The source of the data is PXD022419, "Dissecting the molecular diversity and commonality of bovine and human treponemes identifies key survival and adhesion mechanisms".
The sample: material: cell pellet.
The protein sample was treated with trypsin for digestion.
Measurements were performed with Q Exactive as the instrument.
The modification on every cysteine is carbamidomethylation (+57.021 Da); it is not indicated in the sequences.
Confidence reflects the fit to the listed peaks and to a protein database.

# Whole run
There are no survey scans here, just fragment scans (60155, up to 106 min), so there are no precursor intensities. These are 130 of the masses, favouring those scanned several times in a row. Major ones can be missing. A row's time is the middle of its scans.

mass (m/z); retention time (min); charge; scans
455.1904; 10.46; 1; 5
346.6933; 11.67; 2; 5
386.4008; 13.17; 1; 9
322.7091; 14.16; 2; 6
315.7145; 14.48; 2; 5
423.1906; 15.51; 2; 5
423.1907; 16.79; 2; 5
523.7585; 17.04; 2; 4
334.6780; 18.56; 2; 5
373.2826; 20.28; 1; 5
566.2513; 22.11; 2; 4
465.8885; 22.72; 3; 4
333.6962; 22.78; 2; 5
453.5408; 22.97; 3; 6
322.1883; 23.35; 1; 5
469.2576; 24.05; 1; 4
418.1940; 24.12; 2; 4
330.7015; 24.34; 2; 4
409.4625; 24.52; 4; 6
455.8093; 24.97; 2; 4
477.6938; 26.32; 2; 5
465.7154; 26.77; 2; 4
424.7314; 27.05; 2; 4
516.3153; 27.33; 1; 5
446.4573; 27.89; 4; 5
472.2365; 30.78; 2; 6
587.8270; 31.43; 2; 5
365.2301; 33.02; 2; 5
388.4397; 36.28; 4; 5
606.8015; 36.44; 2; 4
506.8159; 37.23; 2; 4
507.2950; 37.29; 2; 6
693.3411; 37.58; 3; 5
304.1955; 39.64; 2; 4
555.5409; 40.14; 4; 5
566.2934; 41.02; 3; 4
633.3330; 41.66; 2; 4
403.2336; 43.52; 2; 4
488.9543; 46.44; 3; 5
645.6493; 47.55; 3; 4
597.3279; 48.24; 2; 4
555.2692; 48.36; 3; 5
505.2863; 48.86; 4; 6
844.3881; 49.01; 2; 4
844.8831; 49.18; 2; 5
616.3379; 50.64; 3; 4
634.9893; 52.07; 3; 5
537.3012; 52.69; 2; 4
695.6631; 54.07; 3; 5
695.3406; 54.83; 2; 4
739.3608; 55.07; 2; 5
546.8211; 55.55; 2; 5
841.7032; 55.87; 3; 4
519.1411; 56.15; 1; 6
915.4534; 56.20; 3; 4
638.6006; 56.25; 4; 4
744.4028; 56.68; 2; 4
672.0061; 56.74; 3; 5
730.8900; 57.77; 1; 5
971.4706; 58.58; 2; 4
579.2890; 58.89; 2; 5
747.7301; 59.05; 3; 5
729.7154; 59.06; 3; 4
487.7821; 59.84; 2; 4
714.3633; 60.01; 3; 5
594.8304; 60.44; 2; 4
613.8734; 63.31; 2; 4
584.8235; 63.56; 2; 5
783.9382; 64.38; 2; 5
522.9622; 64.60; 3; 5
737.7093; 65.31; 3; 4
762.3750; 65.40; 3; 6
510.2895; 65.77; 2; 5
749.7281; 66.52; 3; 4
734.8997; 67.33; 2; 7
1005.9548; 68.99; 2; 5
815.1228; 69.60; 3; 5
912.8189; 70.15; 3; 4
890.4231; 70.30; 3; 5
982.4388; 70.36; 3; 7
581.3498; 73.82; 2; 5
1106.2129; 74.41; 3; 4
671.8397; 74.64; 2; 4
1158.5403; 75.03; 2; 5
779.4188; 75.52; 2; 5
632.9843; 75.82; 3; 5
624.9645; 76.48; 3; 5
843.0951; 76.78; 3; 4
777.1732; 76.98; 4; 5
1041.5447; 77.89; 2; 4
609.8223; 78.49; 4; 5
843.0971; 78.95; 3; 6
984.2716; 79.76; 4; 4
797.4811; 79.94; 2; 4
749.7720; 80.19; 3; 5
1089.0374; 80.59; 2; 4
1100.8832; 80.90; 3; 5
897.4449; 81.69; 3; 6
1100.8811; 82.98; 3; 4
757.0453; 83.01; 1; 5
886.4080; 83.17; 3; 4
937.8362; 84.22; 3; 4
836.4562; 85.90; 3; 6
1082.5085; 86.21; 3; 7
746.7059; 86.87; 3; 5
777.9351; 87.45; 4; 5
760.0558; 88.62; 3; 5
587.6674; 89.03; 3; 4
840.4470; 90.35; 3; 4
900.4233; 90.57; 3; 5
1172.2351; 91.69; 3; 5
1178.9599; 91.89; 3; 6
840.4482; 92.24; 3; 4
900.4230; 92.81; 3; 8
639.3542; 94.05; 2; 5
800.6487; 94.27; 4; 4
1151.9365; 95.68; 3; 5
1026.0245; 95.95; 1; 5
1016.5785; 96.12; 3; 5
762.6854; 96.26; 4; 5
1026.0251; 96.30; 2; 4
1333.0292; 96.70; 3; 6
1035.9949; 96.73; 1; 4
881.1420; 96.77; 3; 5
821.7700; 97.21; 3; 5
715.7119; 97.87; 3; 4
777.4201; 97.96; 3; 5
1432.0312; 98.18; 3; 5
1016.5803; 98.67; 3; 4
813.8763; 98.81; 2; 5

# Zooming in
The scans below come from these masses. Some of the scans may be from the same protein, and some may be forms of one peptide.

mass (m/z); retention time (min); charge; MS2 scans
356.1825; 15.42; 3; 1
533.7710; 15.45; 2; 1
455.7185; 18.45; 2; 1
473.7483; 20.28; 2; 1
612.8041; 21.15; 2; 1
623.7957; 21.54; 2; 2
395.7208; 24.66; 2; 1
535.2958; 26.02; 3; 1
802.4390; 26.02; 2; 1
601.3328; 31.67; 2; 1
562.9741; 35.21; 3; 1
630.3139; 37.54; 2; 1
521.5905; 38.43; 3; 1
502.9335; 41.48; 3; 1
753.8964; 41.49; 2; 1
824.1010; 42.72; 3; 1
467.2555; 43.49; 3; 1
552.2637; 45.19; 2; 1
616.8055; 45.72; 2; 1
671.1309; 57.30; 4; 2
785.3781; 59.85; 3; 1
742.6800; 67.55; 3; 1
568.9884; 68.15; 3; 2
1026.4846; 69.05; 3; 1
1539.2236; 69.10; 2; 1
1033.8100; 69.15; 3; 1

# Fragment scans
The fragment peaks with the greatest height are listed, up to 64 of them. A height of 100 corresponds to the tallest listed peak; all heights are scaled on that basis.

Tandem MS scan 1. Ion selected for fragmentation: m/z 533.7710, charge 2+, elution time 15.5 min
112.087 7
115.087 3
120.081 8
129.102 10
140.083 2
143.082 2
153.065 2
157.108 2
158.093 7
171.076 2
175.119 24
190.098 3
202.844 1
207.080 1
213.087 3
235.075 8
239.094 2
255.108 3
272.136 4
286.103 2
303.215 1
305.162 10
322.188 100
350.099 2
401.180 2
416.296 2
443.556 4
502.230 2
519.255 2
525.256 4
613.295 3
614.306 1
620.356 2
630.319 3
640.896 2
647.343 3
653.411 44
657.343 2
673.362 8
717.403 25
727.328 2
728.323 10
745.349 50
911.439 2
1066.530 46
Fragment ions: {"112.087": "immonium R-NH3", "120.081": "immonium F", "157.108": "y1-H2O", "158.093": "y1-NH3", "175.119": "y1", "255.108": "b2-NH3", "272.136": "b2", "305.162": "y2-NH3", "322.188": "y2", "401.180": "b3", "502.230": "b4", "525.256": "precursor-NH3(2+)", "613.295": "b5-NH3", "630.319": "b5", "728.323": "b6-NH3", "745.349": "b6", "1066.530": "precursor"}
Proposed peptide: RDETKDFR
Estimated confidence: 99%
Lower-ranked matches: none
From: Uncharacterized protein (TPHV1_30160, A0A0B7GZ68, Treponema phagedenis)

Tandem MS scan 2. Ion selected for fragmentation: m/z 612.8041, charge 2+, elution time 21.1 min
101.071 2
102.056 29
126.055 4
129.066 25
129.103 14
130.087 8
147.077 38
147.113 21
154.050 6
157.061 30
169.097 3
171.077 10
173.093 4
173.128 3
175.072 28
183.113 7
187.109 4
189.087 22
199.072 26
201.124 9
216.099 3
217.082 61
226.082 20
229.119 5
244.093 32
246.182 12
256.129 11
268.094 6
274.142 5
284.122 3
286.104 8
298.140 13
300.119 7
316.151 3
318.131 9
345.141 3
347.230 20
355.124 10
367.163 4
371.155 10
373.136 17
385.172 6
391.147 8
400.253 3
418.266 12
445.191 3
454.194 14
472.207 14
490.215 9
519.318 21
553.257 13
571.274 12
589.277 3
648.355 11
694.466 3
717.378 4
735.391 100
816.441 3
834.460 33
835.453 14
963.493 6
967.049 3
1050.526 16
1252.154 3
Fragment ions: {"102.056": "immonium E", "129.103": "y1-H2O", "130.087": "y1-NH3", "147.077": "a2", "147.113": "y1", "157.061": "b2-H2O", "169.097": "int(VS-H2O)", "173.093": "int(TA)", "173.128": "int(TV-CO)", "175.072": "b2", "183.113": "int(TV-H2O)", "187.109": "int(VS)", "189.087": "int(SE-CO)", "199.072": "int(SE-H2O)", "201.124": "int(TV)", "217.082": "int(SE)", "229.119": "int(EV)", "244.093": "b3-H2O", "246.182": "y2", "256.129": "int(TAT-H2O)", "274.142": "int(TAT)", "298.140": "int(SEV-H2O)", "300.119": "int(SET-H2O)", "316.151": "int(SEV)", "318.131": "int(SET)", "347.230": "y3", "373.136": "b4-H2O", "391.147": "b4", "400.253": "y4-H2O", "418.266": "y4", "445.191": "int(EVSE)", "472.207": "b5-H2O", "490.215": "b5", "519.318": "y5", "648.355": "y6", "717.378": "y7-H2O", "735.391": "y7", "816.441": "y8-H2O", "834.460": "y8", "963.493": "y9", "1050.526": "y10"}
Proposed peptide: SSSEVSETATVK
Estimated confidence: 99%
Lower-ranked matches: none
From: Uncharacterized protein (TPHV1_30160, A0A0B7GZ68, Treponema phagedenis)

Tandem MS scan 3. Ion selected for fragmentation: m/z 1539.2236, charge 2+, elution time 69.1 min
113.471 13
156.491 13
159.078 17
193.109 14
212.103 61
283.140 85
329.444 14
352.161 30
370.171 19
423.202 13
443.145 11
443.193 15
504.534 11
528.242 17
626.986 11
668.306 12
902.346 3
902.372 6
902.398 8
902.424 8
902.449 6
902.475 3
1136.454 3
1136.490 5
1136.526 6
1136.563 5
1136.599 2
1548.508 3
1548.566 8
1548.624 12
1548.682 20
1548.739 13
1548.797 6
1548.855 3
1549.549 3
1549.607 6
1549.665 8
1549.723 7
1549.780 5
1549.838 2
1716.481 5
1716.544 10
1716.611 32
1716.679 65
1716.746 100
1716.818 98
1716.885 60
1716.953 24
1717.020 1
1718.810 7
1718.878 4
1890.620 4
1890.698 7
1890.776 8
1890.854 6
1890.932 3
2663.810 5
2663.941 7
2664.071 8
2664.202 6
Fragment ions: {"159.078": "b2", "528.242": "b6", "668.306": "b8-H2O", "902.398": "b10-H2O", "902.424": "y6", "1136.526": "y8", "1548.682": "y12", "1716.746": "y14"}
Proposed peptide: TGSPNASAFSVTLQPAPEGESFSYQWYR
Estimated confidence: 60%
Lower-ranked matches: none
From: Uncharacterized protein (TPHV1_30160, A0A0B7GZ68, Treponema phagedenis), if the peptide is right

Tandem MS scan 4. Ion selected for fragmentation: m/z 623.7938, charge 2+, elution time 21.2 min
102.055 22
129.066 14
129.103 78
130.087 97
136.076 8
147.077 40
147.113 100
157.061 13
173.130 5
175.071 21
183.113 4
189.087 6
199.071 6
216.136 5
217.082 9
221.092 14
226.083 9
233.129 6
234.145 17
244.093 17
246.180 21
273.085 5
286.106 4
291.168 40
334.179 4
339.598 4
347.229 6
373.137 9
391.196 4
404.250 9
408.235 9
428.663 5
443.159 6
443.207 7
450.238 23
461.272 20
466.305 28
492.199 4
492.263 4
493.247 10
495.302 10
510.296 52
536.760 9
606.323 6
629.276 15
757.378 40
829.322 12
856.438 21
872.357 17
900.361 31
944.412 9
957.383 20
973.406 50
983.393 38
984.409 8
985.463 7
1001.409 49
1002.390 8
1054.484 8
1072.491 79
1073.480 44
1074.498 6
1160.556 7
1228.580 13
Relative to scan 2, the neutral mass is about 21.98 Da heavier. The peaks in common include scan 2's b2, y1, y2 and y3. Moved by the same mass: scan 2's y7 to 757.378, y8 to 856.438, y9 to 985.463.
Fragment ions: {"102.055": "immonium E", "129.103": "y1-H2O", "130.087": "y1-NH3", "147.077": "a2", "147.113": "y1", "157.061": "b2-H2O", "175.071": "b2", "189.087": "int(SE-CO)", "199.071": "int(SE-H2O)", "217.082": "int(SE)", "244.093": "b3-H2O", "246.180": "y2", "347.229": "y3", "373.137": "b4-H2O", "493.247": "y9(2+)", "536.760": "y10(2+)", "757.378": "y7", "829.322": "b8", "856.438": "y8", "872.357": "a9", "900.361": "b9", "973.406": "a10", "983.393": "b10-H2O", "985.463": "y9", "1001.409": "b10", "1054.484": "y10-H2O"}
Proposed peptide: SSSEVSETATVK, carrying a sodium ion in place of a proton (+21.982 Da) at an undetermined site
Estimated confidence: 90%
Lower-ranked matches: none
From: Uncharacterized protein (TPHV1_30160, A0A0B7GZ68, Treponema phagedenis)

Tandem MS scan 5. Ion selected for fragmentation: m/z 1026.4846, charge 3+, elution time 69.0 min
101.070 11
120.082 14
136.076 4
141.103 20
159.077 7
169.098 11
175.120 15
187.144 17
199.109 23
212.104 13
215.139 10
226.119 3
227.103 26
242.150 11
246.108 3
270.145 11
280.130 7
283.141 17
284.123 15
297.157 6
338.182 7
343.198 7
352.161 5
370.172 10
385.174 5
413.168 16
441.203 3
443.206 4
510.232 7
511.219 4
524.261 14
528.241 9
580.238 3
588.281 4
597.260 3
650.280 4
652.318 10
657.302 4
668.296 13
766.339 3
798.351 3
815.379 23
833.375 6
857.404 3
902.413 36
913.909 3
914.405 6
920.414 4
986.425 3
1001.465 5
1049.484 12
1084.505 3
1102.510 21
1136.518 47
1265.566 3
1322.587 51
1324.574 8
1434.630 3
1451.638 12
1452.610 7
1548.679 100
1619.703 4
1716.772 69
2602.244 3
Fragment ions: {"101.070": "immonium Q", "120.082": "immonium F", "136.076": "immonium Y", "141.103": "int(PA-CO)", "159.077": "b2", "169.098": "int(PA)", "175.120": "y1", "187.144": "int(TL-CO)", "199.109": "int(PE-CO)", "212.104": "int(PN)", "215.139": "int(TL)", "226.119": "int(QP)", "227.103": "int(PE)", "242.150": "int(LQ)", "246.108": "b3", "283.141": "int(PNA)", "284.123": "int(PEG)", "297.157": "int(QPA)", "338.182": "y2", "343.198": "int(TLQ)", "370.172": "int(SPNA)", "413.168": "int(PEGE)", "443.206": "y6-NH3(2+)", "510.232": "b6-H2O", "511.219": "b6-NH3", "524.261": "y3", "528.241": "b6", "588.281": "int(PNASAF)", "597.260": "b7-H2O", "652.318": "y4", "668.296": "b8-H2O", "766.339": "y12-NH3(2+)", "798.351": "y5-NH3", "815.379": "y5", "833.375": "b9", "902.413": "y6", "913.909": "y15-H2O(2+)", "914.405": "y15-NH3(2+)", "920.414": "b10", "1001.465": "b11-H2O", "1049.484": "y7", "1102.510": "b12-H2O", "1136.518": "y8", "1265.566": "y9", "1322.587": "y10", "1451.638": "y11", "1548.679": "y12", "1619.703": "y13", "1716.772": "y14"}
Proposed peptide: TGSPNASAFSVTLQPAPEGESFSYQWYR
Estimated confidence: 99%
Lower-ranked matches: none
From: Uncharacterized protein (TPHV1_30160, A0A0B7GZ68, Treponema phagedenis)

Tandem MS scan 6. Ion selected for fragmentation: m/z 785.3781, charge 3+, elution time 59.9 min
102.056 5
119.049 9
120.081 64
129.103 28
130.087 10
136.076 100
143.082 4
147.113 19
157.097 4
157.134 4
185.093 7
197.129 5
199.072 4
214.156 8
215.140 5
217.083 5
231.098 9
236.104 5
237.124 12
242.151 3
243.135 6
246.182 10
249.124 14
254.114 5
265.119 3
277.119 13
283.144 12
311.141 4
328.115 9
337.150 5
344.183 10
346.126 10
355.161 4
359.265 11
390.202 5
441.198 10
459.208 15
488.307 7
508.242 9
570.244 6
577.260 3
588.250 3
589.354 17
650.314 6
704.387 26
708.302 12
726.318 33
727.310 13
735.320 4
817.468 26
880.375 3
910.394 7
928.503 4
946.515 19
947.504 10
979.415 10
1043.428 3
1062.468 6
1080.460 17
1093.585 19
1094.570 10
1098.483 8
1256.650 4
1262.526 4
Fragment ions: {"102.056": "immonium E", "120.081": "immonium F", "129.103": "y1-H2O", "130.087": "y1-NH3", "136.076": "immonium Y", "147.113": "y1", "157.097": "int(PS-CO)", "185.093": "int(PS)", "199.072": "int(DT-H2O)", "215.140": "int(EL-CO)", "217.083": "int(DT)", "231.098": "int(TE)", "237.124": "int(TY-CO)", "243.135": "int(EL)", "246.182": "y2", "249.124": "int(FE-CO)", "265.119": "int(TY)", "277.119": "int(FE)", "283.144": "int(YF-CO)", "311.141": "int(YF)", "328.115": "int(DTE-H2O)", "344.183": "y6-NH3(2+)", "346.126": "int(DTE)", "359.265": "y3", "390.202": "int(FEL)", "459.208": "int(ELDT)", "488.307": "y4", "508.242": "b4", "577.260": "b5-H2O", "589.354": "y5", "704.387": "y6", "708.302": "b6-H2O", "726.318": "b6", "817.468": "y7", "910.394": "b8", "928.503": "y8-H2O", "946.515": "y8", "979.415": "b9-H2O", "1080.460": "b10-H2O", "1093.585": "y9", "1098.483": "b10", "1256.650": "y10"}
Proposed peptide: KTYDSMPSSTYFELDTELVK
Estimated confidence: 99%
Lower-ranked matches: none
From: Uncharacterized protein (TPHV1_30160, A0A0B7GZ68, Treponema phagedenis)

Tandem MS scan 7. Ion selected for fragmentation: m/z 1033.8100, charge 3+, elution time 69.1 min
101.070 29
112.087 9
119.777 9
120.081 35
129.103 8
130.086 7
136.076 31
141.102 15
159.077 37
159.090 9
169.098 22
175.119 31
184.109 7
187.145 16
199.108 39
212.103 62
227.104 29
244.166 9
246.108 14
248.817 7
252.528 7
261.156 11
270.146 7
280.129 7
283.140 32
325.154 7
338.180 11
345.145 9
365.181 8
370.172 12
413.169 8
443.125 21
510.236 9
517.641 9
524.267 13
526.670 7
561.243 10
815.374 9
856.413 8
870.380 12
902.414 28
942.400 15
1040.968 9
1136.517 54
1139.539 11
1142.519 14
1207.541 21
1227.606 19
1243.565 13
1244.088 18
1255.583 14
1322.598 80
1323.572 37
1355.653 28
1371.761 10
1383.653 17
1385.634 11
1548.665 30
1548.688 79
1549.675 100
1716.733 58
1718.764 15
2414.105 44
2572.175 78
Fragment ions: no ion series assigned
Proposed peptide: none found

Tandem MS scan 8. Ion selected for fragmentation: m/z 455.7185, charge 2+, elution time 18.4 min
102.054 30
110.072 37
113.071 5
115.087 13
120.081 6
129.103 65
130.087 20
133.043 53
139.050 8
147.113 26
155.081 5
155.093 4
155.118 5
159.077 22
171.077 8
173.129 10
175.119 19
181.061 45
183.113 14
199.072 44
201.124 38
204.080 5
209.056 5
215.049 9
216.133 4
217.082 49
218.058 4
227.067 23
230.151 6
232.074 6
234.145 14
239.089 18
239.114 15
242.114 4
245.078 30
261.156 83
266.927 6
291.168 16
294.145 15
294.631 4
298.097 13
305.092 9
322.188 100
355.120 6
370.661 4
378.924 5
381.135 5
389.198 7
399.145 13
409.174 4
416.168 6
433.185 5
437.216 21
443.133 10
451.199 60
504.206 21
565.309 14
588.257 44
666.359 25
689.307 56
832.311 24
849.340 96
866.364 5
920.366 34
Relative to scan 1, this peptide measures about 156.10 Da lighter. The peaks in common include that scan's y1 and y2. Moved by the same mass: that scan's b3 to 245.078 (b2 here).
Fragment ions: {"102.054": "immonium E", "120.081": "immonium F", "175.119": "y1", "217.082": "a2", "227.067": "b2-H2O", "245.078": "b2", "322.188": "y2", "389.198": "y6-H2O(2+)", "437.216": "y3", "565.309": "y4", "666.359": "y5"}
Proposed peptide: DETKDFR
Estimated confidence: 98%
Lower-ranked matches: none
From: Uncharacterized protein (TPHV1_30160, A0A0B7GZ68, Treponema phagedenis)
Probably co-isolated: EDLSACTHCGSK (3+, m/z 455.53): y1 147.113, y2 234.145, y3 291.168, y4 451.199, y5 588.257, y6 689.307, y7 849.340

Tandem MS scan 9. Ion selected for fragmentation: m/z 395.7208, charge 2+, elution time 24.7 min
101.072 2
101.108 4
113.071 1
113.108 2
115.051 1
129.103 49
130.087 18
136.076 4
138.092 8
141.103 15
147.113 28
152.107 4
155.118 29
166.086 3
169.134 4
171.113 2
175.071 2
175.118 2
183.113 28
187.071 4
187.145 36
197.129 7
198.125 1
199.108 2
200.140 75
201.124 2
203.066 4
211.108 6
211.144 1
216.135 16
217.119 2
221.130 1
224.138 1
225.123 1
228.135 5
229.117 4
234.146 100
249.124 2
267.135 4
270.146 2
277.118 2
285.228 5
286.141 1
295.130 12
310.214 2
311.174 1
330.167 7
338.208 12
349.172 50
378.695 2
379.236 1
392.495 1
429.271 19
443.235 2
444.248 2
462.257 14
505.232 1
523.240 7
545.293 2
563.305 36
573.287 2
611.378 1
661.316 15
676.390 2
Fragment ions: {"101.108": "immonium K", "129.103": "y1-H2O", "130.087": "y1-NH3", "147.113": "y1", "175.071": "int(DS-CO)", "200.140": "a2", "201.124": "int(ID-CO)", "203.066": "int(DS)", "211.108": "b2-NH3", "216.135": "y2-H2O", "217.119": "y2-NH3", "228.135": "b2", "229.117": "int(ID)", "234.146": "y2", "311.174": "b3-H2O", "330.167": "int(TID)", "349.172": "y3", "444.248": "y4-H2O", "462.257": "y4", "545.293": "y5-H2O", "563.305": "y5", "676.390": "y6"}
Proposed peptide: NLTIDSK
Estimated confidence: 99%
Lower-ranked matches: none
From: Uncharacterized protein (TPHV1_30160, A0A0B7GZ68, Treponema phagedenis)

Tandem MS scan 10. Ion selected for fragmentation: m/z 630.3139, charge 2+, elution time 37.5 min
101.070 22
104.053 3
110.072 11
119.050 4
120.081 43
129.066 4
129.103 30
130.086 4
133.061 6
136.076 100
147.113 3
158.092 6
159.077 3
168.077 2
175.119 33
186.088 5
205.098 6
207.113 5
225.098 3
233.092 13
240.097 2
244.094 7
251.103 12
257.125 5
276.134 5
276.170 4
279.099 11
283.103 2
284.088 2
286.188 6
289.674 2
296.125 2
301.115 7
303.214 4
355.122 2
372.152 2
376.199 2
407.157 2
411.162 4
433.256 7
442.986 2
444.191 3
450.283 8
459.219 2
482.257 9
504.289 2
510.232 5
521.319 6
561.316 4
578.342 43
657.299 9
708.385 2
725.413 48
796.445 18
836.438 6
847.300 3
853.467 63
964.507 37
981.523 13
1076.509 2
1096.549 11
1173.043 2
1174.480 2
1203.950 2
Fragment ions: {"101.070": "immonium Q", "120.081": "immonium F", "129.066": "int(GA)", "136.076": "immonium Y", "158.092": "y1-NH3", "175.119": "y1", "186.088": "int(QG)", "205.098": "int(FG)", "244.094": "int(DQ)", "251.103": "a2", "257.125": "int(QGA)", "276.134": "int(GAF)", "276.170": "int(FK)", "279.099": "b2", "286.188": "y2-NH3", "289.674": "y5(2+)", "301.115": "int(DQG)", "303.214": "y2", "372.152": "int(DQGA)", "407.157": "b3", "433.256": "y3-NH3", "450.283": "y3", "504.289": "y4-NH3", "521.319": "y4", "561.316": "y5-NH3", "578.342": "y5", "708.385": "y6-NH3", "725.413": "y6", "796.445": "y7", "836.438": "y8-NH3", "853.467": "y8", "964.507": "y9-NH3", "981.523": "y9", "1096.549": "y10"}
Proposed peptide: YDQGAFGAFKR
Estimated confidence: 99%
Lower-ranked matches: none
From: Uncharacterized protein (TPHV1_30160, A0A0B7GZ68, Treponema phagedenis)

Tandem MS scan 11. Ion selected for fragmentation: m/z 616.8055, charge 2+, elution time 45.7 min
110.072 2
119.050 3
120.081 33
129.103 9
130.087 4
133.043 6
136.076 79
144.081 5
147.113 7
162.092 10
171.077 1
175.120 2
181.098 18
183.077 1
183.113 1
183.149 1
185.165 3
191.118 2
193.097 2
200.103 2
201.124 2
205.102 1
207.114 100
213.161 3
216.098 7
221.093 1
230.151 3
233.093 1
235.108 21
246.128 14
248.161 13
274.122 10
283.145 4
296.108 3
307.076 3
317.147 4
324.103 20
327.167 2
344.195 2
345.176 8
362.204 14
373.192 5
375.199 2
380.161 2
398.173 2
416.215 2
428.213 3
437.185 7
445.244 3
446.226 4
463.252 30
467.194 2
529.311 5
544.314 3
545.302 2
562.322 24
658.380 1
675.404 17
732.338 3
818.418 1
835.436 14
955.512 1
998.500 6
Fragment ions: {"120.081": "immonium F", "129.103": "y1-H2O", "130.087": "y1-NH3", "133.043": "immonium C(cam)", "136.076": "immonium Y", "147.113": "y1", "183.113": "int(VT-H2O)", "185.165": "int(IV-CO)", "201.124": "int(VT)", "207.114": "a2", "213.161": "int(IV)", "216.098": "int(TN)", "230.151": "y2-H2O", "235.108": "b2", "246.128": "int(CI-CO)", "248.161": "y2", "274.122": "int(CI)", "296.108": "int(YC-CO)", "317.147": "int(TNT)", "324.103": "int(YC)", "344.195": "y3-H2O", "345.176": "y3-NH3", "362.204": "y3", "373.192": "int(CIV)", "380.161": "b3-H2O", "398.173": "b3", "416.215": "int(VTNT)", "437.185": "int(YCI)", "445.244": "y4-H2O", "446.226": "y4-NH3", "463.252": "y4", "544.314": "y5-H2O", "562.322": "y5", "658.380": "y6-NH3", "675.404": "y6", "835.436": "y7", "998.500": "y8"}
Proposed peptide: SFYCIVTNTK
Estimated confidence: 99%
Lower-ranked matches: none
From: Uncharacterized protein (TPHV1_30160, A0A0B7GZ68, Treponema phagedenis)

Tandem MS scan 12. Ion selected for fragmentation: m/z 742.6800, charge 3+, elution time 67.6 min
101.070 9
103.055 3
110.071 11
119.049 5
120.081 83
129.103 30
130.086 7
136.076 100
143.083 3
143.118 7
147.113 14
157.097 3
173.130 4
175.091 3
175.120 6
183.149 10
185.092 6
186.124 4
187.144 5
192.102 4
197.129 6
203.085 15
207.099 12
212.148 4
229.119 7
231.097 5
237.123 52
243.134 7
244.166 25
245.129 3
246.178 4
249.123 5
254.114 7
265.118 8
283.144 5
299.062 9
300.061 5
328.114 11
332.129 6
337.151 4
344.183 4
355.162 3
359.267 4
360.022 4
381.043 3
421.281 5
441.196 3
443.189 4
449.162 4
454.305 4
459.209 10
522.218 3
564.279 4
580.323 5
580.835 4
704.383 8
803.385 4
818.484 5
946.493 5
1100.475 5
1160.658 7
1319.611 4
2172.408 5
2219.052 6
Relative to scan 6, the neutral mass is about 128.09 Da lighter. The peaks in common include scan 6's y1, y2, y3 and y6.
Fragment ions: {"120.081": "immonium F", "129.103": "y1-H2O", "130.086": "y1-NH3", "136.076": "immonium Y", "147.113": "y1", "157.097": "int(PS-CO)", "185.092": "int(PS)", "229.119": "int(LD)", "231.097": "int(TE)", "237.123": "a2", "243.134": "int(EL)", "246.178": "y2", "265.118": "b2", "344.183": "y6-NH3(2+)", "359.267": "y3", "449.162": "b4-H2O", "459.209": "int(ELDT)", "704.383": "y6", "946.493": "y8"}
Proposed peptide: TYDSMPSSTYFELDTELVK
Estimated confidence: 90%
Lower-ranked matches: none
From: Uncharacterized protein (TPHV1_30160, A0A0B7GZ68, Treponema phagedenis)

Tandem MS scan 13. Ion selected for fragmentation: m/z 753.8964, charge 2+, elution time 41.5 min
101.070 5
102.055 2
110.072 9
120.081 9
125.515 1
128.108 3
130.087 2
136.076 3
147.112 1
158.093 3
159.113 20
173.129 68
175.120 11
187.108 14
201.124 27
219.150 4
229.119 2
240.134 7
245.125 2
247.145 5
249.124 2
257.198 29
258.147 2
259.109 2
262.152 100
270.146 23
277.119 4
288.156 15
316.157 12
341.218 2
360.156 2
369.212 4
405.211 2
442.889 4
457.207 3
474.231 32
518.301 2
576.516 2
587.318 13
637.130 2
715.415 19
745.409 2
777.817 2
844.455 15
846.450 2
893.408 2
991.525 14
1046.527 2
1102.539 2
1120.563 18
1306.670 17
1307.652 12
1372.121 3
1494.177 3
Fragment ions: {"102.055": "immonium E", "120.081": "immonium F", "158.093": "y1-NH3", "159.113": "int(VS-CO)", "173.129": "a2", "175.120": "y1", "187.108": "int(VS)", "201.124": "b2", "229.119": "int(VE)", "240.134": "int(EK-H2O)", "245.125": "y2-NH3", "249.124": "int(EF-CO)", "258.147": "int(EK)", "259.109": "int(EF-H2O)", "262.152": "y2", "270.146": "b3-H2O", "277.119": "int(EF)", "288.156": "b3", "360.156": "y3-NH3", "369.212": "b4-H2O", "457.207": "y4-NH3", "474.231": "y4", "518.301": "int(FEKI)", "587.318": "y5", "715.415": "y6", "844.455": "y7", "991.525": "y8", "1120.563": "y9", "1306.670": "y11"}
Proposed peptide: TVSVEFEKIPDSR
Estimated confidence: 99%
Lower-ranked matches: none
From: Uncharacterized protein (TPHV1_30160, A0A0B7GZ68, Treponema phagedenis)

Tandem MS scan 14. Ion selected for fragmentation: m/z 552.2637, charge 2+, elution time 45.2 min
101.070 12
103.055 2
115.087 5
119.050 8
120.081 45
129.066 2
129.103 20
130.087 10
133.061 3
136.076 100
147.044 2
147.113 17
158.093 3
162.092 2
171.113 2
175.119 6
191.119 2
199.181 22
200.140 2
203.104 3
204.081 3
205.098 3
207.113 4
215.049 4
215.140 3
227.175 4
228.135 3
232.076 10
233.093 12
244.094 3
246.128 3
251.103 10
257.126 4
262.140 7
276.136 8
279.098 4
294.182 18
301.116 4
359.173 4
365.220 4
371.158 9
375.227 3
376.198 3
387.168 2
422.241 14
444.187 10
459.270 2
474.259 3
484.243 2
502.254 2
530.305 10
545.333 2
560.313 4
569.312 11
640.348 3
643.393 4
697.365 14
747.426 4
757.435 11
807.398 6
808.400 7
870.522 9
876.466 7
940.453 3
Relative to scan 10, this peptide measures about 156.10 Da lighter. Shared peaks include that scan's b2. Shifted by that mass: that scan's y2 to 147.113 (y1 here), y3 to 294.182 (y2 here), y4 to 365.220 (y3 here), y5 to 422.241 (y4 here), y6 to 569.312 (y5 here).
Fragment ions: {"101.070": "immonium Q", "120.081": "immonium F", "129.066": "int(GA)", "129.103": "y1-H2O", "130.087": "y1-NH3", "136.076": "immonium Y", "147.113": "y1", "205.098": "int(FG)", "244.094": "int(DQ)", "251.103": "a2", "257.126": "int(QGA)", "276.136": "int(GAF)", "279.098": "b2", "294.182": "y2", "301.116": "int(DQG)", "365.220": "y3", "422.241": "y4", "569.312": "y5", "640.348": "y6", "697.365": "y7", "808.400": "y8-NH3", "940.453": "y9"}
Proposed peptide: YDQGAFGAFK
Estimated confidence: 99%
Lower-ranked matches: none
From: Uncharacterized protein (TPHV1_30160, A0A0B7GZ68, Treponema phagedenis)
Probably co-isolated: LLETTGLIDK (2+, m/z 551.82): b2 227.175, y2 262.140, y3 375.227, y5 545.333, y7 747.426, y8 876.466

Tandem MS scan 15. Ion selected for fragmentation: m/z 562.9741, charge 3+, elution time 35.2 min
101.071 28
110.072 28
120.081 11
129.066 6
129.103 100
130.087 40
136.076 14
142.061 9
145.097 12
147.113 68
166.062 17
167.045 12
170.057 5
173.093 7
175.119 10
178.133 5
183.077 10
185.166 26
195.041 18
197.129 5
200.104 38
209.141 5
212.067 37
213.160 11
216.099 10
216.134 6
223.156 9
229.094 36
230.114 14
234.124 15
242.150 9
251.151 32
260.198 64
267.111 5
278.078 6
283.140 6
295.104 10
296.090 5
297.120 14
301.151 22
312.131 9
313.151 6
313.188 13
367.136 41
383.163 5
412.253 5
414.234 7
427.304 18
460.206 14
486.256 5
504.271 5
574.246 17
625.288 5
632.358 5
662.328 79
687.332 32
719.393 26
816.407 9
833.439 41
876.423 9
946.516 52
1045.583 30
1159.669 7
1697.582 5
Fragment ions: {"101.071": "immonium Q", "129.103": "y1-H2O", "130.087": "y1-NH3", "147.113": "y1", "212.067": "b2-NH3", "229.094": "b2", "260.198": "y2", "283.140": "int(TAQ-H2O)", "301.151": "int(TAQ)", "312.131": "b3-H2O", "313.188": "int(AQL)", "383.163": "b4-H2O", "412.253": "int(AQLV)", "414.234": "int(TAQL)", "460.206": "int(SKED)", "486.256": "y4-H2O", "504.271": "y4", "625.288": "b6-NH3", "632.358": "y5", "719.393": "y6", "816.407": "y7-NH3", "833.439": "y7", "946.516": "y8", "1045.583": "y9"}
Proposed peptide: NNTAQLVINSKEDIK
Estimated confidence: 99%
Lower-ranked matches: none
From: Uncharacterized protein (TPHV1_30160, A0A0B7GZ68, Treponema phagedenis)

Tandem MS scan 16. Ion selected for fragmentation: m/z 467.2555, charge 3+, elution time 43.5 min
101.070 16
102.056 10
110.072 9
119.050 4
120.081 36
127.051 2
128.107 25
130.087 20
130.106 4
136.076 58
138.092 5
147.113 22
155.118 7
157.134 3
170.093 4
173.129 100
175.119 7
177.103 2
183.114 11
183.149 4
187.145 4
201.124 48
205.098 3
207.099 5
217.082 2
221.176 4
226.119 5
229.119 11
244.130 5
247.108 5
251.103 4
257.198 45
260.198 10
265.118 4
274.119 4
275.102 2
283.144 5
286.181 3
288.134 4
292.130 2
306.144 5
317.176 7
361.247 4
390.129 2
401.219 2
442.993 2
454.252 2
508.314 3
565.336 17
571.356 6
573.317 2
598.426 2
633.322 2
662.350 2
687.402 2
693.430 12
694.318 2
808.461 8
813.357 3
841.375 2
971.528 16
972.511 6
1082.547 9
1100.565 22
Fragment ions: {"102.056": "immonium E", "120.081": "immonium F", "130.087": "y1-NH3", "136.076": "immonium Y", "147.113": "y1", "173.129": "a2", "177.103": "int(GF-CO)", "183.114": "b2-H2O", "201.124": "b2", "205.098": "int(GF)", "229.119": "int(VE)", "244.130": "int(DK)", "260.198": "y2", "288.134": "int(GFT-H2O)", "306.144": "int(GFT)", "361.247": "y3", "508.314": "y4", "565.336": "y5", "693.430": "y6", "808.461": "y7", "971.528": "y8", "1082.547": "y9-H2O", "1100.565": "y9"}
Proposed peptide: VTVEYDKGFTLK
Estimated confidence: 99%
Lower-ranked matches: none
From: Uncharacterized protein (TPHV1_30160, A0A0B7GZ68, Treponema phagedenis)

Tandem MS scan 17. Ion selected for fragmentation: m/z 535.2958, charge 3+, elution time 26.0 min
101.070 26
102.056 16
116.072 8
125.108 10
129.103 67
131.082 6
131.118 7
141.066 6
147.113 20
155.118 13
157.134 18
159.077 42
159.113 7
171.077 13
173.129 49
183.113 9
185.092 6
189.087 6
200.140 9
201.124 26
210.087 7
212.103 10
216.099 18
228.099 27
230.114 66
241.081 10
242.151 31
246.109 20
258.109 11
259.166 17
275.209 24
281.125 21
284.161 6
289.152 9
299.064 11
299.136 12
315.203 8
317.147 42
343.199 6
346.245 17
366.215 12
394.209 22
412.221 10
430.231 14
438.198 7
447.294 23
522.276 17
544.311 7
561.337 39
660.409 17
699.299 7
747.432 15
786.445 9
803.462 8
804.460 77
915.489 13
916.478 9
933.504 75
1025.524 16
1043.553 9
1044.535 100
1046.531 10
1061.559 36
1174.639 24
Fragment ions: {"101.070": "immonium Q", "102.056": "immonium E", "129.103": "y1-H2O", "131.082": "int(TG-CO)", "141.066": "int(TG-H2O)", "147.113": "y1", "159.077": "int(TG)", "171.077": "int(ST-H2O)", "173.129": "a2", "183.113": "b2-H2O", "189.087": "int(ST)", "200.140": "int(AK)", "201.124": "b2", "212.103": "int(TGA-H2O)", "216.099": "int(NT)", "228.099": "int(STG-H2O)", "230.114": "int(TGA)", "242.151": "int(IQ)", "246.109": "int(STG)", "258.109": "int(QE)", "275.209": "y2", "284.161": "b3-H2O", "317.147": "int(STGA)", "343.199": "int(TGAI)", "346.245": "y3", "412.221": "b5-H2O", "430.231": "b5", "447.294": "y4", "522.276": "y10-H2O(2+)", "544.311": "y5-NH3", "561.337": "y5", "660.409": "y6", "747.432": "y7", "786.445": "y8-H2O", "804.460": "y8", "915.489": "y9-H2O", "916.478": "y9-NH3", "933.504": "y9", "1025.524": "b11-H2O", "1044.535": "y10-NH3", "1061.559": "y10", "1174.639": "y11"}
Proposed peptide: LSTGAIQEGSVNTAKK
Estimated confidence: 99%
Lower-ranked matches: none
From: Uncharacterized protein (TPHV1_30160, A0A0B7GZ68, Treponema phagedenis)

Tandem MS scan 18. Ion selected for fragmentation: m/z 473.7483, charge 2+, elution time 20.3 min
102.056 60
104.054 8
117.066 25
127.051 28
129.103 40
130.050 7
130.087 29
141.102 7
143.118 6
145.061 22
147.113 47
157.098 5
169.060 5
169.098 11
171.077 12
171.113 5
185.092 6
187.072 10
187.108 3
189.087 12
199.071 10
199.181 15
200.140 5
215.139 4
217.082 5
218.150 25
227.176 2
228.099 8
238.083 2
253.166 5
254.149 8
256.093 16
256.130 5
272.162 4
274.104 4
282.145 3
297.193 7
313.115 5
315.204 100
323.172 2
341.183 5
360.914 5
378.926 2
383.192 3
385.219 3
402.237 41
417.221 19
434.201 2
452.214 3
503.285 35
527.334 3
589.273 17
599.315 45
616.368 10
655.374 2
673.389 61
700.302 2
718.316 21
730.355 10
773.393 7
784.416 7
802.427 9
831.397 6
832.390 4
Fragment ions: {"102.056": "immonium E", "117.066": "a2", "127.051": "b2-H2O", "129.103": "y1-H2O", "130.087": "y1-NH3", "141.102": "int(PA-CO)", "143.118": "int(GL-CO)", "145.061": "b2", "147.113": "y1", "157.098": "int(SP-CO)", "169.060": "int(EG-H2O)", "169.098": "int(PA)", "171.077": "int(TS-H2O)", "171.113": "int(GL)", "185.092": "int(SP)", "187.072": "int(EG)", "189.087": "int(TS)", "199.071": "int(SE-H2O)", "200.140": "y2-H2O", "215.139": "int(LT)", "217.082": "int(SE)", "218.150": "y2", "254.149": "int(GLT-H2O)", "256.093": "b3-H2O", "256.130": "int(SPA)", "272.162": "int(GLT)", "274.104": "b3", "297.193": "y3-H2O", "313.115": "b4-H2O", "315.204": "y3", "402.237": "y4", "503.285": "y5", "616.368": "y6", "655.374": "y7-H2O", "673.389": "y7", "784.416": "y8-H2O", "802.427": "y8"}
Proposed peptide: GSEGLTSPAK
Estimated confidence: 99%
Lower-ranked matches: none
From: Uncharacterized protein (TPHV1_30160, A0A0B7GZ68, Treponema phagedenis)

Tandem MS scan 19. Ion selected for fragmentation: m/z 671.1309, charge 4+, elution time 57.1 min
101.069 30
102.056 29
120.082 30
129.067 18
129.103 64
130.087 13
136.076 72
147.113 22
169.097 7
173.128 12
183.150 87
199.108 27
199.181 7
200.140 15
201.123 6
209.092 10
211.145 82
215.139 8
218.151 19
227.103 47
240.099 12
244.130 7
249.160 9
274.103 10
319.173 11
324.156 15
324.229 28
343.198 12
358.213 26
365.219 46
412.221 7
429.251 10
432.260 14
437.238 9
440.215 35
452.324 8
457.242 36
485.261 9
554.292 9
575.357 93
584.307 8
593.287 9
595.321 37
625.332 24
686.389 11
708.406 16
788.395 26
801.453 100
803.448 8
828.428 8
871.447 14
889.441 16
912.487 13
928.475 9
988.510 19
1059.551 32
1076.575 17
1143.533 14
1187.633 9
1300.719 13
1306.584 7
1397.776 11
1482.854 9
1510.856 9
Fragment ions: {"102.056": "immonium E", "120.082": "immonium F", "129.103": "y1-H2O", "130.087": "y1-NH3", "136.076": "immonium Y", "147.113": "y1", "169.097": "int(PA)", "183.150": "int(PI-CO)", "200.140": "y2-H2O", "201.123": "y2-NH3", "211.145": "int(PI)", "218.151": "y2", "227.103": "b2-NH3", "244.130": "b2", "324.156": "int(PEP)", "324.229": "int(PII)", "343.198": "b3", "358.213": "int(PIF)", "365.219": "y3", "429.251": "int(PIFA)", "437.238": "int(PEPI)", "440.215": "b4-NH3", "452.324": "int(KPII)", "457.242": "b4", "554.292": "b5", "575.357": "y5", "584.307": "int(PEPIF)", "625.332": "b6", "686.389": "y18(3+)", "788.395": "b7", "801.453": "y7", "889.441": "b8", "912.487": "y8-NH3", "988.510": "b9", "1059.551": "b10", "1187.633": "b11", "1397.776": "b13", "1510.856": "b14"}
Proposed peptide: KDVNPAYTVAKPIILEQPEPIFAK
Estimated confidence: 99%
Lower-ranked matches: none
From: Uncharacterized protein (TPHV1_30160, A0A0B7GZ68, Treponema phagedenis)
Probably co-isolated: TGDIGRLDEEGYLYLSGR (3+, m/z 672.00): b3 274.103, y3 319.173, y4 432.260, y5 595.321, y6 708.406, b11 1143.533

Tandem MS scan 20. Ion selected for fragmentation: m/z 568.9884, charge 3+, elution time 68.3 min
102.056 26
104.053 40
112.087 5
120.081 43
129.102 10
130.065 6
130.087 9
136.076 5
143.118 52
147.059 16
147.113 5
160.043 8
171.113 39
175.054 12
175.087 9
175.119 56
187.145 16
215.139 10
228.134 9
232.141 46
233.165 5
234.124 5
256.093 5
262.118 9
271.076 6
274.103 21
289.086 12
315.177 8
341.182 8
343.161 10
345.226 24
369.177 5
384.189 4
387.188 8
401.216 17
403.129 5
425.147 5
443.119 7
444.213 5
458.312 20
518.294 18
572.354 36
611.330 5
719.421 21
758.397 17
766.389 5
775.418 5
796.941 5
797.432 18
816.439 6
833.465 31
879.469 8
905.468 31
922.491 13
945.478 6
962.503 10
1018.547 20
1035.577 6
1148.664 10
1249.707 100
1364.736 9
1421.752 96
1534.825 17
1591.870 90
Fragment ions: {"102.056": "immonium E", "112.087": "immonium R-NH3", "120.081": "immonium F", "143.118": "a2", "171.113": "b2", "175.119": "y1", "187.145": "int(TI-CO)", "215.139": "int(TI)", "228.134": "int(GLG)", "256.093": "int(GDT-H2O)", "274.103": "int(GDT)", "343.161": "int(GLGD)", "384.189": "y3-NH3", "387.188": "int(LGDT)", "401.216": "y3", "518.294": "y8(2+)", "611.330": "y5-NH3", "758.397": "y6-NH3", "775.418": "y6", "905.468": "y7-NH3", "922.491": "y7", "1018.547": "y8-NH3", "1035.577": "y8", "1148.664": "y9", "1249.707": "y10", "1364.736": "y11", "1421.752": "y12", "1534.825": "y13", "1591.870": "y14"}
Proposed peptide: IGLGDTIIFFARPER
Estimated confidence: 99%
Lower-ranked matches: none
From: Uncharacterized protein (TPHV1_30160, A0A0B7GZ68, Treponema phagedenis)

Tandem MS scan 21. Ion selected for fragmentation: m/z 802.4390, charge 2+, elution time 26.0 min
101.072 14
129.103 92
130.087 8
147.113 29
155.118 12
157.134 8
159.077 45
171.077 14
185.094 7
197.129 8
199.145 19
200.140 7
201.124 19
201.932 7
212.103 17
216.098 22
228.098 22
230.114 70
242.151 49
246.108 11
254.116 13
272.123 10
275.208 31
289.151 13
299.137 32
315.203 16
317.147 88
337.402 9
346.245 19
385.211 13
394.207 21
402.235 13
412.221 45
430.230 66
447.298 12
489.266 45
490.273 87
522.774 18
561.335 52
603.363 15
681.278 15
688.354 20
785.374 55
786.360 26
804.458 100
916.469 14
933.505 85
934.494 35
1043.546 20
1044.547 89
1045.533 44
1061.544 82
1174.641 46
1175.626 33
The same neutral mass as scan 17, in a different charge state and at about the same time. The peaks in common include scan 17's y2, y3, y4, y5, y8, y9, y10 and y11.
Fragment ions: {"101.072": "immonium Q", "129.103": "y1-H2O", "130.087": "y1-NH3", "147.113": "y1", "159.077": "int(TG)", "200.140": "int(AK)", "201.124": "b2", "212.103": "int(TGA-H2O)", "216.098": "int(NT)", "228.098": "int(STG-H2O)", "230.114": "int(TGA)", "242.151": "int(IQ)", "246.108": "int(STG)", "275.208": "y2", "317.147": "int(STGA)", "346.245": "y3", "402.235": "a5", "412.221": "b5-H2O", "430.230": "b5", "447.298": "y4", "522.774": "y10-NH3(2+)", "561.335": "y5", "804.458": "y8", "916.469": "y9-NH3", "933.505": "y9", "1043.546": "b11", "1044.547": "y10-NH3", "1061.544": "y10", "1174.641": "y11"}
Proposed peptide: LSTGAIQEGSVNTAKK
Estimated confidence: 99%
Lower-ranked matches: none
From: Uncharacterized protein (TPHV1_30160, A0A0B7GZ68, Treponema phagedenis)

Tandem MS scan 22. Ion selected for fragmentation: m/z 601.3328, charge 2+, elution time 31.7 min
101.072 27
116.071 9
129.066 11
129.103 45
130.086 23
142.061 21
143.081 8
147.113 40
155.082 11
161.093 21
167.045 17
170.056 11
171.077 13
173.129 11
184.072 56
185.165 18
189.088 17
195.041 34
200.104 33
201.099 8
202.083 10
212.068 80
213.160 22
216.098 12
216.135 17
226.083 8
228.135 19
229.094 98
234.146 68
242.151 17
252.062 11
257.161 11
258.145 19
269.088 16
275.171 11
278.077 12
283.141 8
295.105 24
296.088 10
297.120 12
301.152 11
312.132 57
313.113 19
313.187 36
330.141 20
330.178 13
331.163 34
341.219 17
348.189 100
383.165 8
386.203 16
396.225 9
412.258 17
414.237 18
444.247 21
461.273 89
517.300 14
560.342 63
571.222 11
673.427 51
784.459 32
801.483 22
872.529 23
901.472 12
Relative to scan 15, this peptide measures about 485.25 Da lighter. Recurring here: that scan's b2 and y1. Shifted by that mass: that scan's y6 to 234.146 (y2 here), y7 to 348.189 (y3 here), y8 to 461.273 (y4 here), y9 to 560.342 (y5 here).
Fragment ions: {"101.072": "immonium Q", "129.103": "y1-H2O", "130.086": "y1-NH3", "147.113": "y1", "184.072": "int(NS-H2O)", "185.165": "int(LV-CO)", "200.104": "int(AQ)", "201.099": "a2", "202.083": "int(NS)", "212.068": "b2-NH3", "213.160": "int(LV)", "216.098": "int(NT)", "216.135": "y2-H2O", "228.135": "int(IN)", "229.094": "b2", "234.146": "y2", "242.151": "int(QL)", "283.141": "int(TAQ-H2O)", "301.152": "int(TAQ)", "312.132": "b3-H2O", "313.113": "b3-NH3", "313.187": "int(AQL)", "330.141": "b3", "330.178": "y3-H2O", "331.163": "y3-NH3", "341.219": "int(QLV)", "348.189": "y3", "383.165": "b4-H2O", "412.258": "int(AQLV)", "414.237": "int(TAQL)", "444.247": "y4-NH3", "461.273": "y4", "560.342": "y5", "673.427": "y6", "784.459": "y7-NH3", "801.483": "y7", "872.529": "y8"}
Proposed peptide: NNTAQLVINSK
Estimated confidence: 99%
Lower-ranked matches: none
From: Uncharacterized protein (TPHV1_30160, A0A0B7GZ68, Treponema phagedenis)

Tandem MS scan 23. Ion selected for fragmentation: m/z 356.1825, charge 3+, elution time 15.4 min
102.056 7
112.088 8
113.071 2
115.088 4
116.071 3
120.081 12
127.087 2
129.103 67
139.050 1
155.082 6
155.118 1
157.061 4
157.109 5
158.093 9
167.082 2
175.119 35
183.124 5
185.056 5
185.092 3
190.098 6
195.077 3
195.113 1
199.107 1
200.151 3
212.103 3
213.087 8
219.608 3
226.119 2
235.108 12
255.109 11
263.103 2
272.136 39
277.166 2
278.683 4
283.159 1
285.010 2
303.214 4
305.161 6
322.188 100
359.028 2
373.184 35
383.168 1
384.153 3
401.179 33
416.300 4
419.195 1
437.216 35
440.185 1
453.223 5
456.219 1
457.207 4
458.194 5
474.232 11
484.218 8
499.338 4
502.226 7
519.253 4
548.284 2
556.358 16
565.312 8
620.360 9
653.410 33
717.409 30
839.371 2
Same neutral mass as scan 1, in a different charge state and at about the same time. Shared peaks include scan 1's b2, b3, b4, y1 and y2.
Fragment ions: {"102.056": "immonium E", "112.088": "immonium R-NH3", "120.081": "immonium F", "157.109": "y1-H2O", "158.093": "y1-NH3", "175.119": "y1", "235.108": "int(DF-CO)", "255.109": "b2-NH3", "263.103": "int(DF)", "272.136": "b2", "283.159": "y4(2+)", "305.161": "y2-NH3", "322.188": "y2", "383.168": "b3-H2O", "384.153": "b3-NH3", "401.179": "b3", "437.216": "y3", "474.232": "a4", "484.218": "b4-H2O", "502.226": "b4", "548.284": "y4-NH3", "565.312": "y4"}
Proposed peptide: RDETKDFR
Estimated confidence: 99%
Lower-ranked matches: none
From: Uncharacterized protein (TPHV1_30160, A0A0B7GZ68, Treponema phagedenis)

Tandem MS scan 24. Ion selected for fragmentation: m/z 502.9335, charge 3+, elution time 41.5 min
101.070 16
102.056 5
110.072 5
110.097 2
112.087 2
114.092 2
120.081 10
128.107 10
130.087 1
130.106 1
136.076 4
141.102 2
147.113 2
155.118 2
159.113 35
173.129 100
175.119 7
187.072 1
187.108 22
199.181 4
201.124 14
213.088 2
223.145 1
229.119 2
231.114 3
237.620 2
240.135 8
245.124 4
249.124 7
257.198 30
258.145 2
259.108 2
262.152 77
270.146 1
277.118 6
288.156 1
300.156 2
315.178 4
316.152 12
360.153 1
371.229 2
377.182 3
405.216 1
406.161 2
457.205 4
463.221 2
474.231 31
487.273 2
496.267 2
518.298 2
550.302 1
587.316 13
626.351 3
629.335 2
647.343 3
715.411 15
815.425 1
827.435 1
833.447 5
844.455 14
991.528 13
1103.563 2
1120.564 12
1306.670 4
The same neutral mass as scan 13, in a different charge state and at about the same time. Shared peaks include that scan's y2, y4, y5, y6, y7, y8, y9 and y11.
Fragment ions: {"102.056": "immonium E", "112.087": "immonium R-NH3", "120.081": "immonium F", "159.113": "int(VS-CO)", "173.129": "a2", "175.119": "y1", "187.108": "int(VS)", "201.124": "b2", "213.088": "int(PD)", "229.119": "int(VE)", "237.620": "y4(2+)", "240.135": "int(EK-H2O)", "245.124": "y2-NH3", "249.124": "int(EF-CO)", "258.145": "int(EK)", "259.108": "int(EF-H2O)", "262.152": "y2", "270.146": "b3-H2O", "277.118": "int(EF)", "288.156": "b3", "316.152": "int(SVE)", "360.153": "y3-NH3", "371.229": "int(EKI)", "377.182": "y3", "405.216": "int(FEK)", "406.161": "int(EFE)", "457.205": "y4-NH3", "463.221": "int(SVEF)", "474.231": "y4", "496.267": "y8(2+)", "518.298": "int(FEKI)", "587.316": "y5", "715.411": "y6", "827.435": "y7-NH3", "844.455": "y7", "991.528": "y8", "1120.564": "y9", "1306.670": "y11"}
Proposed peptide: TVSVEFEKIPDSR
Estimated confidence: 99%
Lower-ranked matches: none
From: Uncharacterized protein (TPHV1_30160, A0A0B7GZ68, Treponema phagedenis)

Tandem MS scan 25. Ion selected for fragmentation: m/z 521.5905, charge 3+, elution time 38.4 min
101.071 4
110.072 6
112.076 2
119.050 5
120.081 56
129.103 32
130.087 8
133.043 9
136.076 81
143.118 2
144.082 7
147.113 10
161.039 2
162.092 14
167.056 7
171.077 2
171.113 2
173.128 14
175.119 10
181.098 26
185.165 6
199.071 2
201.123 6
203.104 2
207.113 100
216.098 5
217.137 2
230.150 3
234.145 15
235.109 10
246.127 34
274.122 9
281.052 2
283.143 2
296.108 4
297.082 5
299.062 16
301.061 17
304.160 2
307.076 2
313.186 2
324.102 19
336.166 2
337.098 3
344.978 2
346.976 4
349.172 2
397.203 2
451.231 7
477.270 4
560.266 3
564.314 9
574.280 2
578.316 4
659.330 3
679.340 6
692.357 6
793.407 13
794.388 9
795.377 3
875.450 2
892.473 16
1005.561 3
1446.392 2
Compared with scan 11, this peptide measures about 330.15 Da heavier. Recurring here: scan 11's b2 and y1. Moved by the same mass: scan 11's y2 to 578.316 (y5 here), y3 to 692.357 (y6 here), y4 to 793.407 (y7 here), y5 to 892.473 (y8 here), y6 to 1005.561 (y9 here).
Fragment ions: {"120.081": "immonium F", "129.103": "y1-H2O", "130.087": "y1-NH3", "133.043": "immonium C(cam)", "136.076": "immonium Y", "147.113": "y1", "173.128": "int(VT-CO)", "201.123": "int(VT)", "207.113": "a2", "216.098": "int(TN)", "230.150": "int(TK)", "234.145": "y2", "235.109": "b2", "246.127": "int(CI-CO)", "274.122": "int(CI)", "296.108": "int(YC-CO)", "324.102": "int(YC)", "349.172": "y3", "397.203": "y7(2+)", "477.270": "y4", "578.316": "y5", "692.357": "y6", "793.407": "y7", "875.450": "y8-NH3", "892.473": "y8", "1005.561": "y9"}
Proposed peptide: SFYCIVTNTKDSK
Estimated confidence: 99%
Lower-ranked matches: none
From: Uncharacterized protein (TPHV1_30160, A0A0B7GZ68, Treponema phagedenis)

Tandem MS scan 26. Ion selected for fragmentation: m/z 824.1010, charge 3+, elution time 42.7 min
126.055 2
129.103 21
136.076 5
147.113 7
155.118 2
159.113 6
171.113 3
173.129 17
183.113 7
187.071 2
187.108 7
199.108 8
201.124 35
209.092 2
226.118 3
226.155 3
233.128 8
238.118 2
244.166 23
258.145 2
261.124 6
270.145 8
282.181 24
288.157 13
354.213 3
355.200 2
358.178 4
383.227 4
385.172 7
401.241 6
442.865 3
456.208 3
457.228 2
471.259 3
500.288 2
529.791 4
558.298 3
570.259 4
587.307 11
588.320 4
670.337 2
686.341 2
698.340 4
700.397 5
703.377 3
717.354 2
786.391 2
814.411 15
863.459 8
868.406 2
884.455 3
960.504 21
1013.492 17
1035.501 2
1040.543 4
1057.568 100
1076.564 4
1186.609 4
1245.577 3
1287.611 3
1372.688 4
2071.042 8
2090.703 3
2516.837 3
Fragment ions: {"129.103": "y1-H2O", "136.076": "immonium Y", "147.113": "y1", "159.113": "int(SV-CO)", "171.113": "int(TP-CO)", "173.129": "a2", "183.113": "b2-H2O", "187.071": "int(GE)", "187.108": "int(SV)", "199.108": "int(TP)", "201.124": "b2", "226.118": "int(QP)", "226.155": "y2-H2O", "233.128": "int(PY-CO)", "244.166": "y2", "261.124": "int(PY)", "270.145": "int(SVT-H2O)", "282.181": "b3-H2O", "288.157": "int(SVT)", "354.213": "y3-H2O", "355.200": "y3-NH3", "358.178": "int(PPY)", "383.227": "b4-H2O", "385.172": "int(PTGE)", "401.241": "b4", "456.208": "int(PTGEA)", "471.259": "int(PPYI)", "500.288": "y4", "587.307": "y5", "700.397": "y6", "717.354": "int(PYISQQ)", "863.459": "y7", "960.504": "y8", "1040.543": "y9-NH3", "1057.568": "y9", "1186.609": "y10", "1372.688": "y12"}
Proposed peptide: LSVTPTGEANKSVEPPYISQQPK
Estimated confidence: 99%
Lower-ranked matches: none
From: Uncharacterized protein (TPHV1_30160, A0A0B7GZ68, Treponema phagedenis)

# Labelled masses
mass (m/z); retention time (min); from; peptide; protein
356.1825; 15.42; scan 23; RDETKDFR; Uncharacterized protein (A0A0B7GZ68)
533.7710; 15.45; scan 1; RDETKDFR; Uncharacterized protein (A0A0B7GZ68)
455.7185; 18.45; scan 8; DETKDFR; Uncharacterized protein (A0A0B7GZ68)
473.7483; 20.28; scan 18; GSEGLTSPAK; Uncharacterized protein (A0A0B7GZ68)
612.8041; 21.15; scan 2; SSSEVSETATVK; Uncharacterized protein (A0A0B7GZ68)
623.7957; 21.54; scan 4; SSSEVSETATVK, carrying a sodium ion in place of a proton (+21.982 Da) at an undetermined site; Uncharacterized protein (A0A0B7GZ68)
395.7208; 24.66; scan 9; NLTIDSK; Uncharacterized protein (A0A0B7GZ68)
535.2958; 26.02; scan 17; LSTGAIQEGSVNTAKK; Uncharacterized protein (A0A0B7GZ68)
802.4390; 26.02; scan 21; LSTGAIQEGSVNTAKK; Uncharacterized protein (A0A0B7GZ68)
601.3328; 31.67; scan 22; NNTAQLVINSK; Uncharacterized protein (A0A0B7GZ68)
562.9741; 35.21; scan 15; NNTAQLVINSKEDIK; Uncharacterized protein (A0A0B7GZ68)
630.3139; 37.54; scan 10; YDQGAFGAFKR; Uncharacterized protein (A0A0B7GZ68)
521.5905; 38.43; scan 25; SFYCIVTNTKDSK; Uncharacterized protein (A0A0B7GZ68)
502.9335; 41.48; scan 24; TVSVEFEKIPDSR; Uncharacterized protein (A0A0B7GZ68)
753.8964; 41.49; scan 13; TVSVEFEKIPDSR; Uncharacterized protein (A0A0B7GZ68)
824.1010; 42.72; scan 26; LSVTPTGEANKSVEPPYISQQPK; Uncharacterized protein (A0A0B7GZ68)
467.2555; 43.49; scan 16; VTVEYDKGFTLK; Uncharacterized protein (A0A0B7GZ68)
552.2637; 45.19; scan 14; YDQGAFGAFK; Uncharacterized protein (A0A0B7GZ68)
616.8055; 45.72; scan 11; SFYCIVTNTK; Uncharacterized protein (A0A0B7GZ68)
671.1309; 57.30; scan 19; KDVNPAYTVAKPIILEQPEPIFAK; Uncharacterized protein (A0A0B7GZ68)
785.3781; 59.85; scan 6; KTYDSMPSSTYFELDTELVK; Uncharacterized protein (A0A0B7GZ68)
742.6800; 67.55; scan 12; TYDSMPSSTYFELDTELVK; Uncharacterized protein (A0A0B7GZ68)
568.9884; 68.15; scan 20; IGLGDTIIFFARPER; Uncharacterized protein (A0A0B7GZ68)
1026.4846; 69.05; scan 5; TGSPNASAFSVTLQPAPEGESFSYQWYR; Uncharacterized protein (A0A0B7GZ68)
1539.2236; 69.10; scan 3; TGSPNASAFSVTLQPAPEGESFSYQWYR (uncertain); Uncharacterized protein (A0A0B7GZ68), if the peptide is right
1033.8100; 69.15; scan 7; unlabelled; -

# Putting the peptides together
- Scans 1, 2, 4, 5, 6, 8, 9, 10, 11, 12, 13, 14, 15, 16, 17, 18, 19, 20, 21, 22, 23, 24, 25 and 26: 20 peptides of Uncharacterized protein (TPHV1_30160, A0A0B7GZ68, Treponema phagedenis). These scans cover residues 429-480, 533-555, 618-642, 664-688, 706-740, 806-851 and 886-905 of its 930 residues. Scan 3 may belong here too.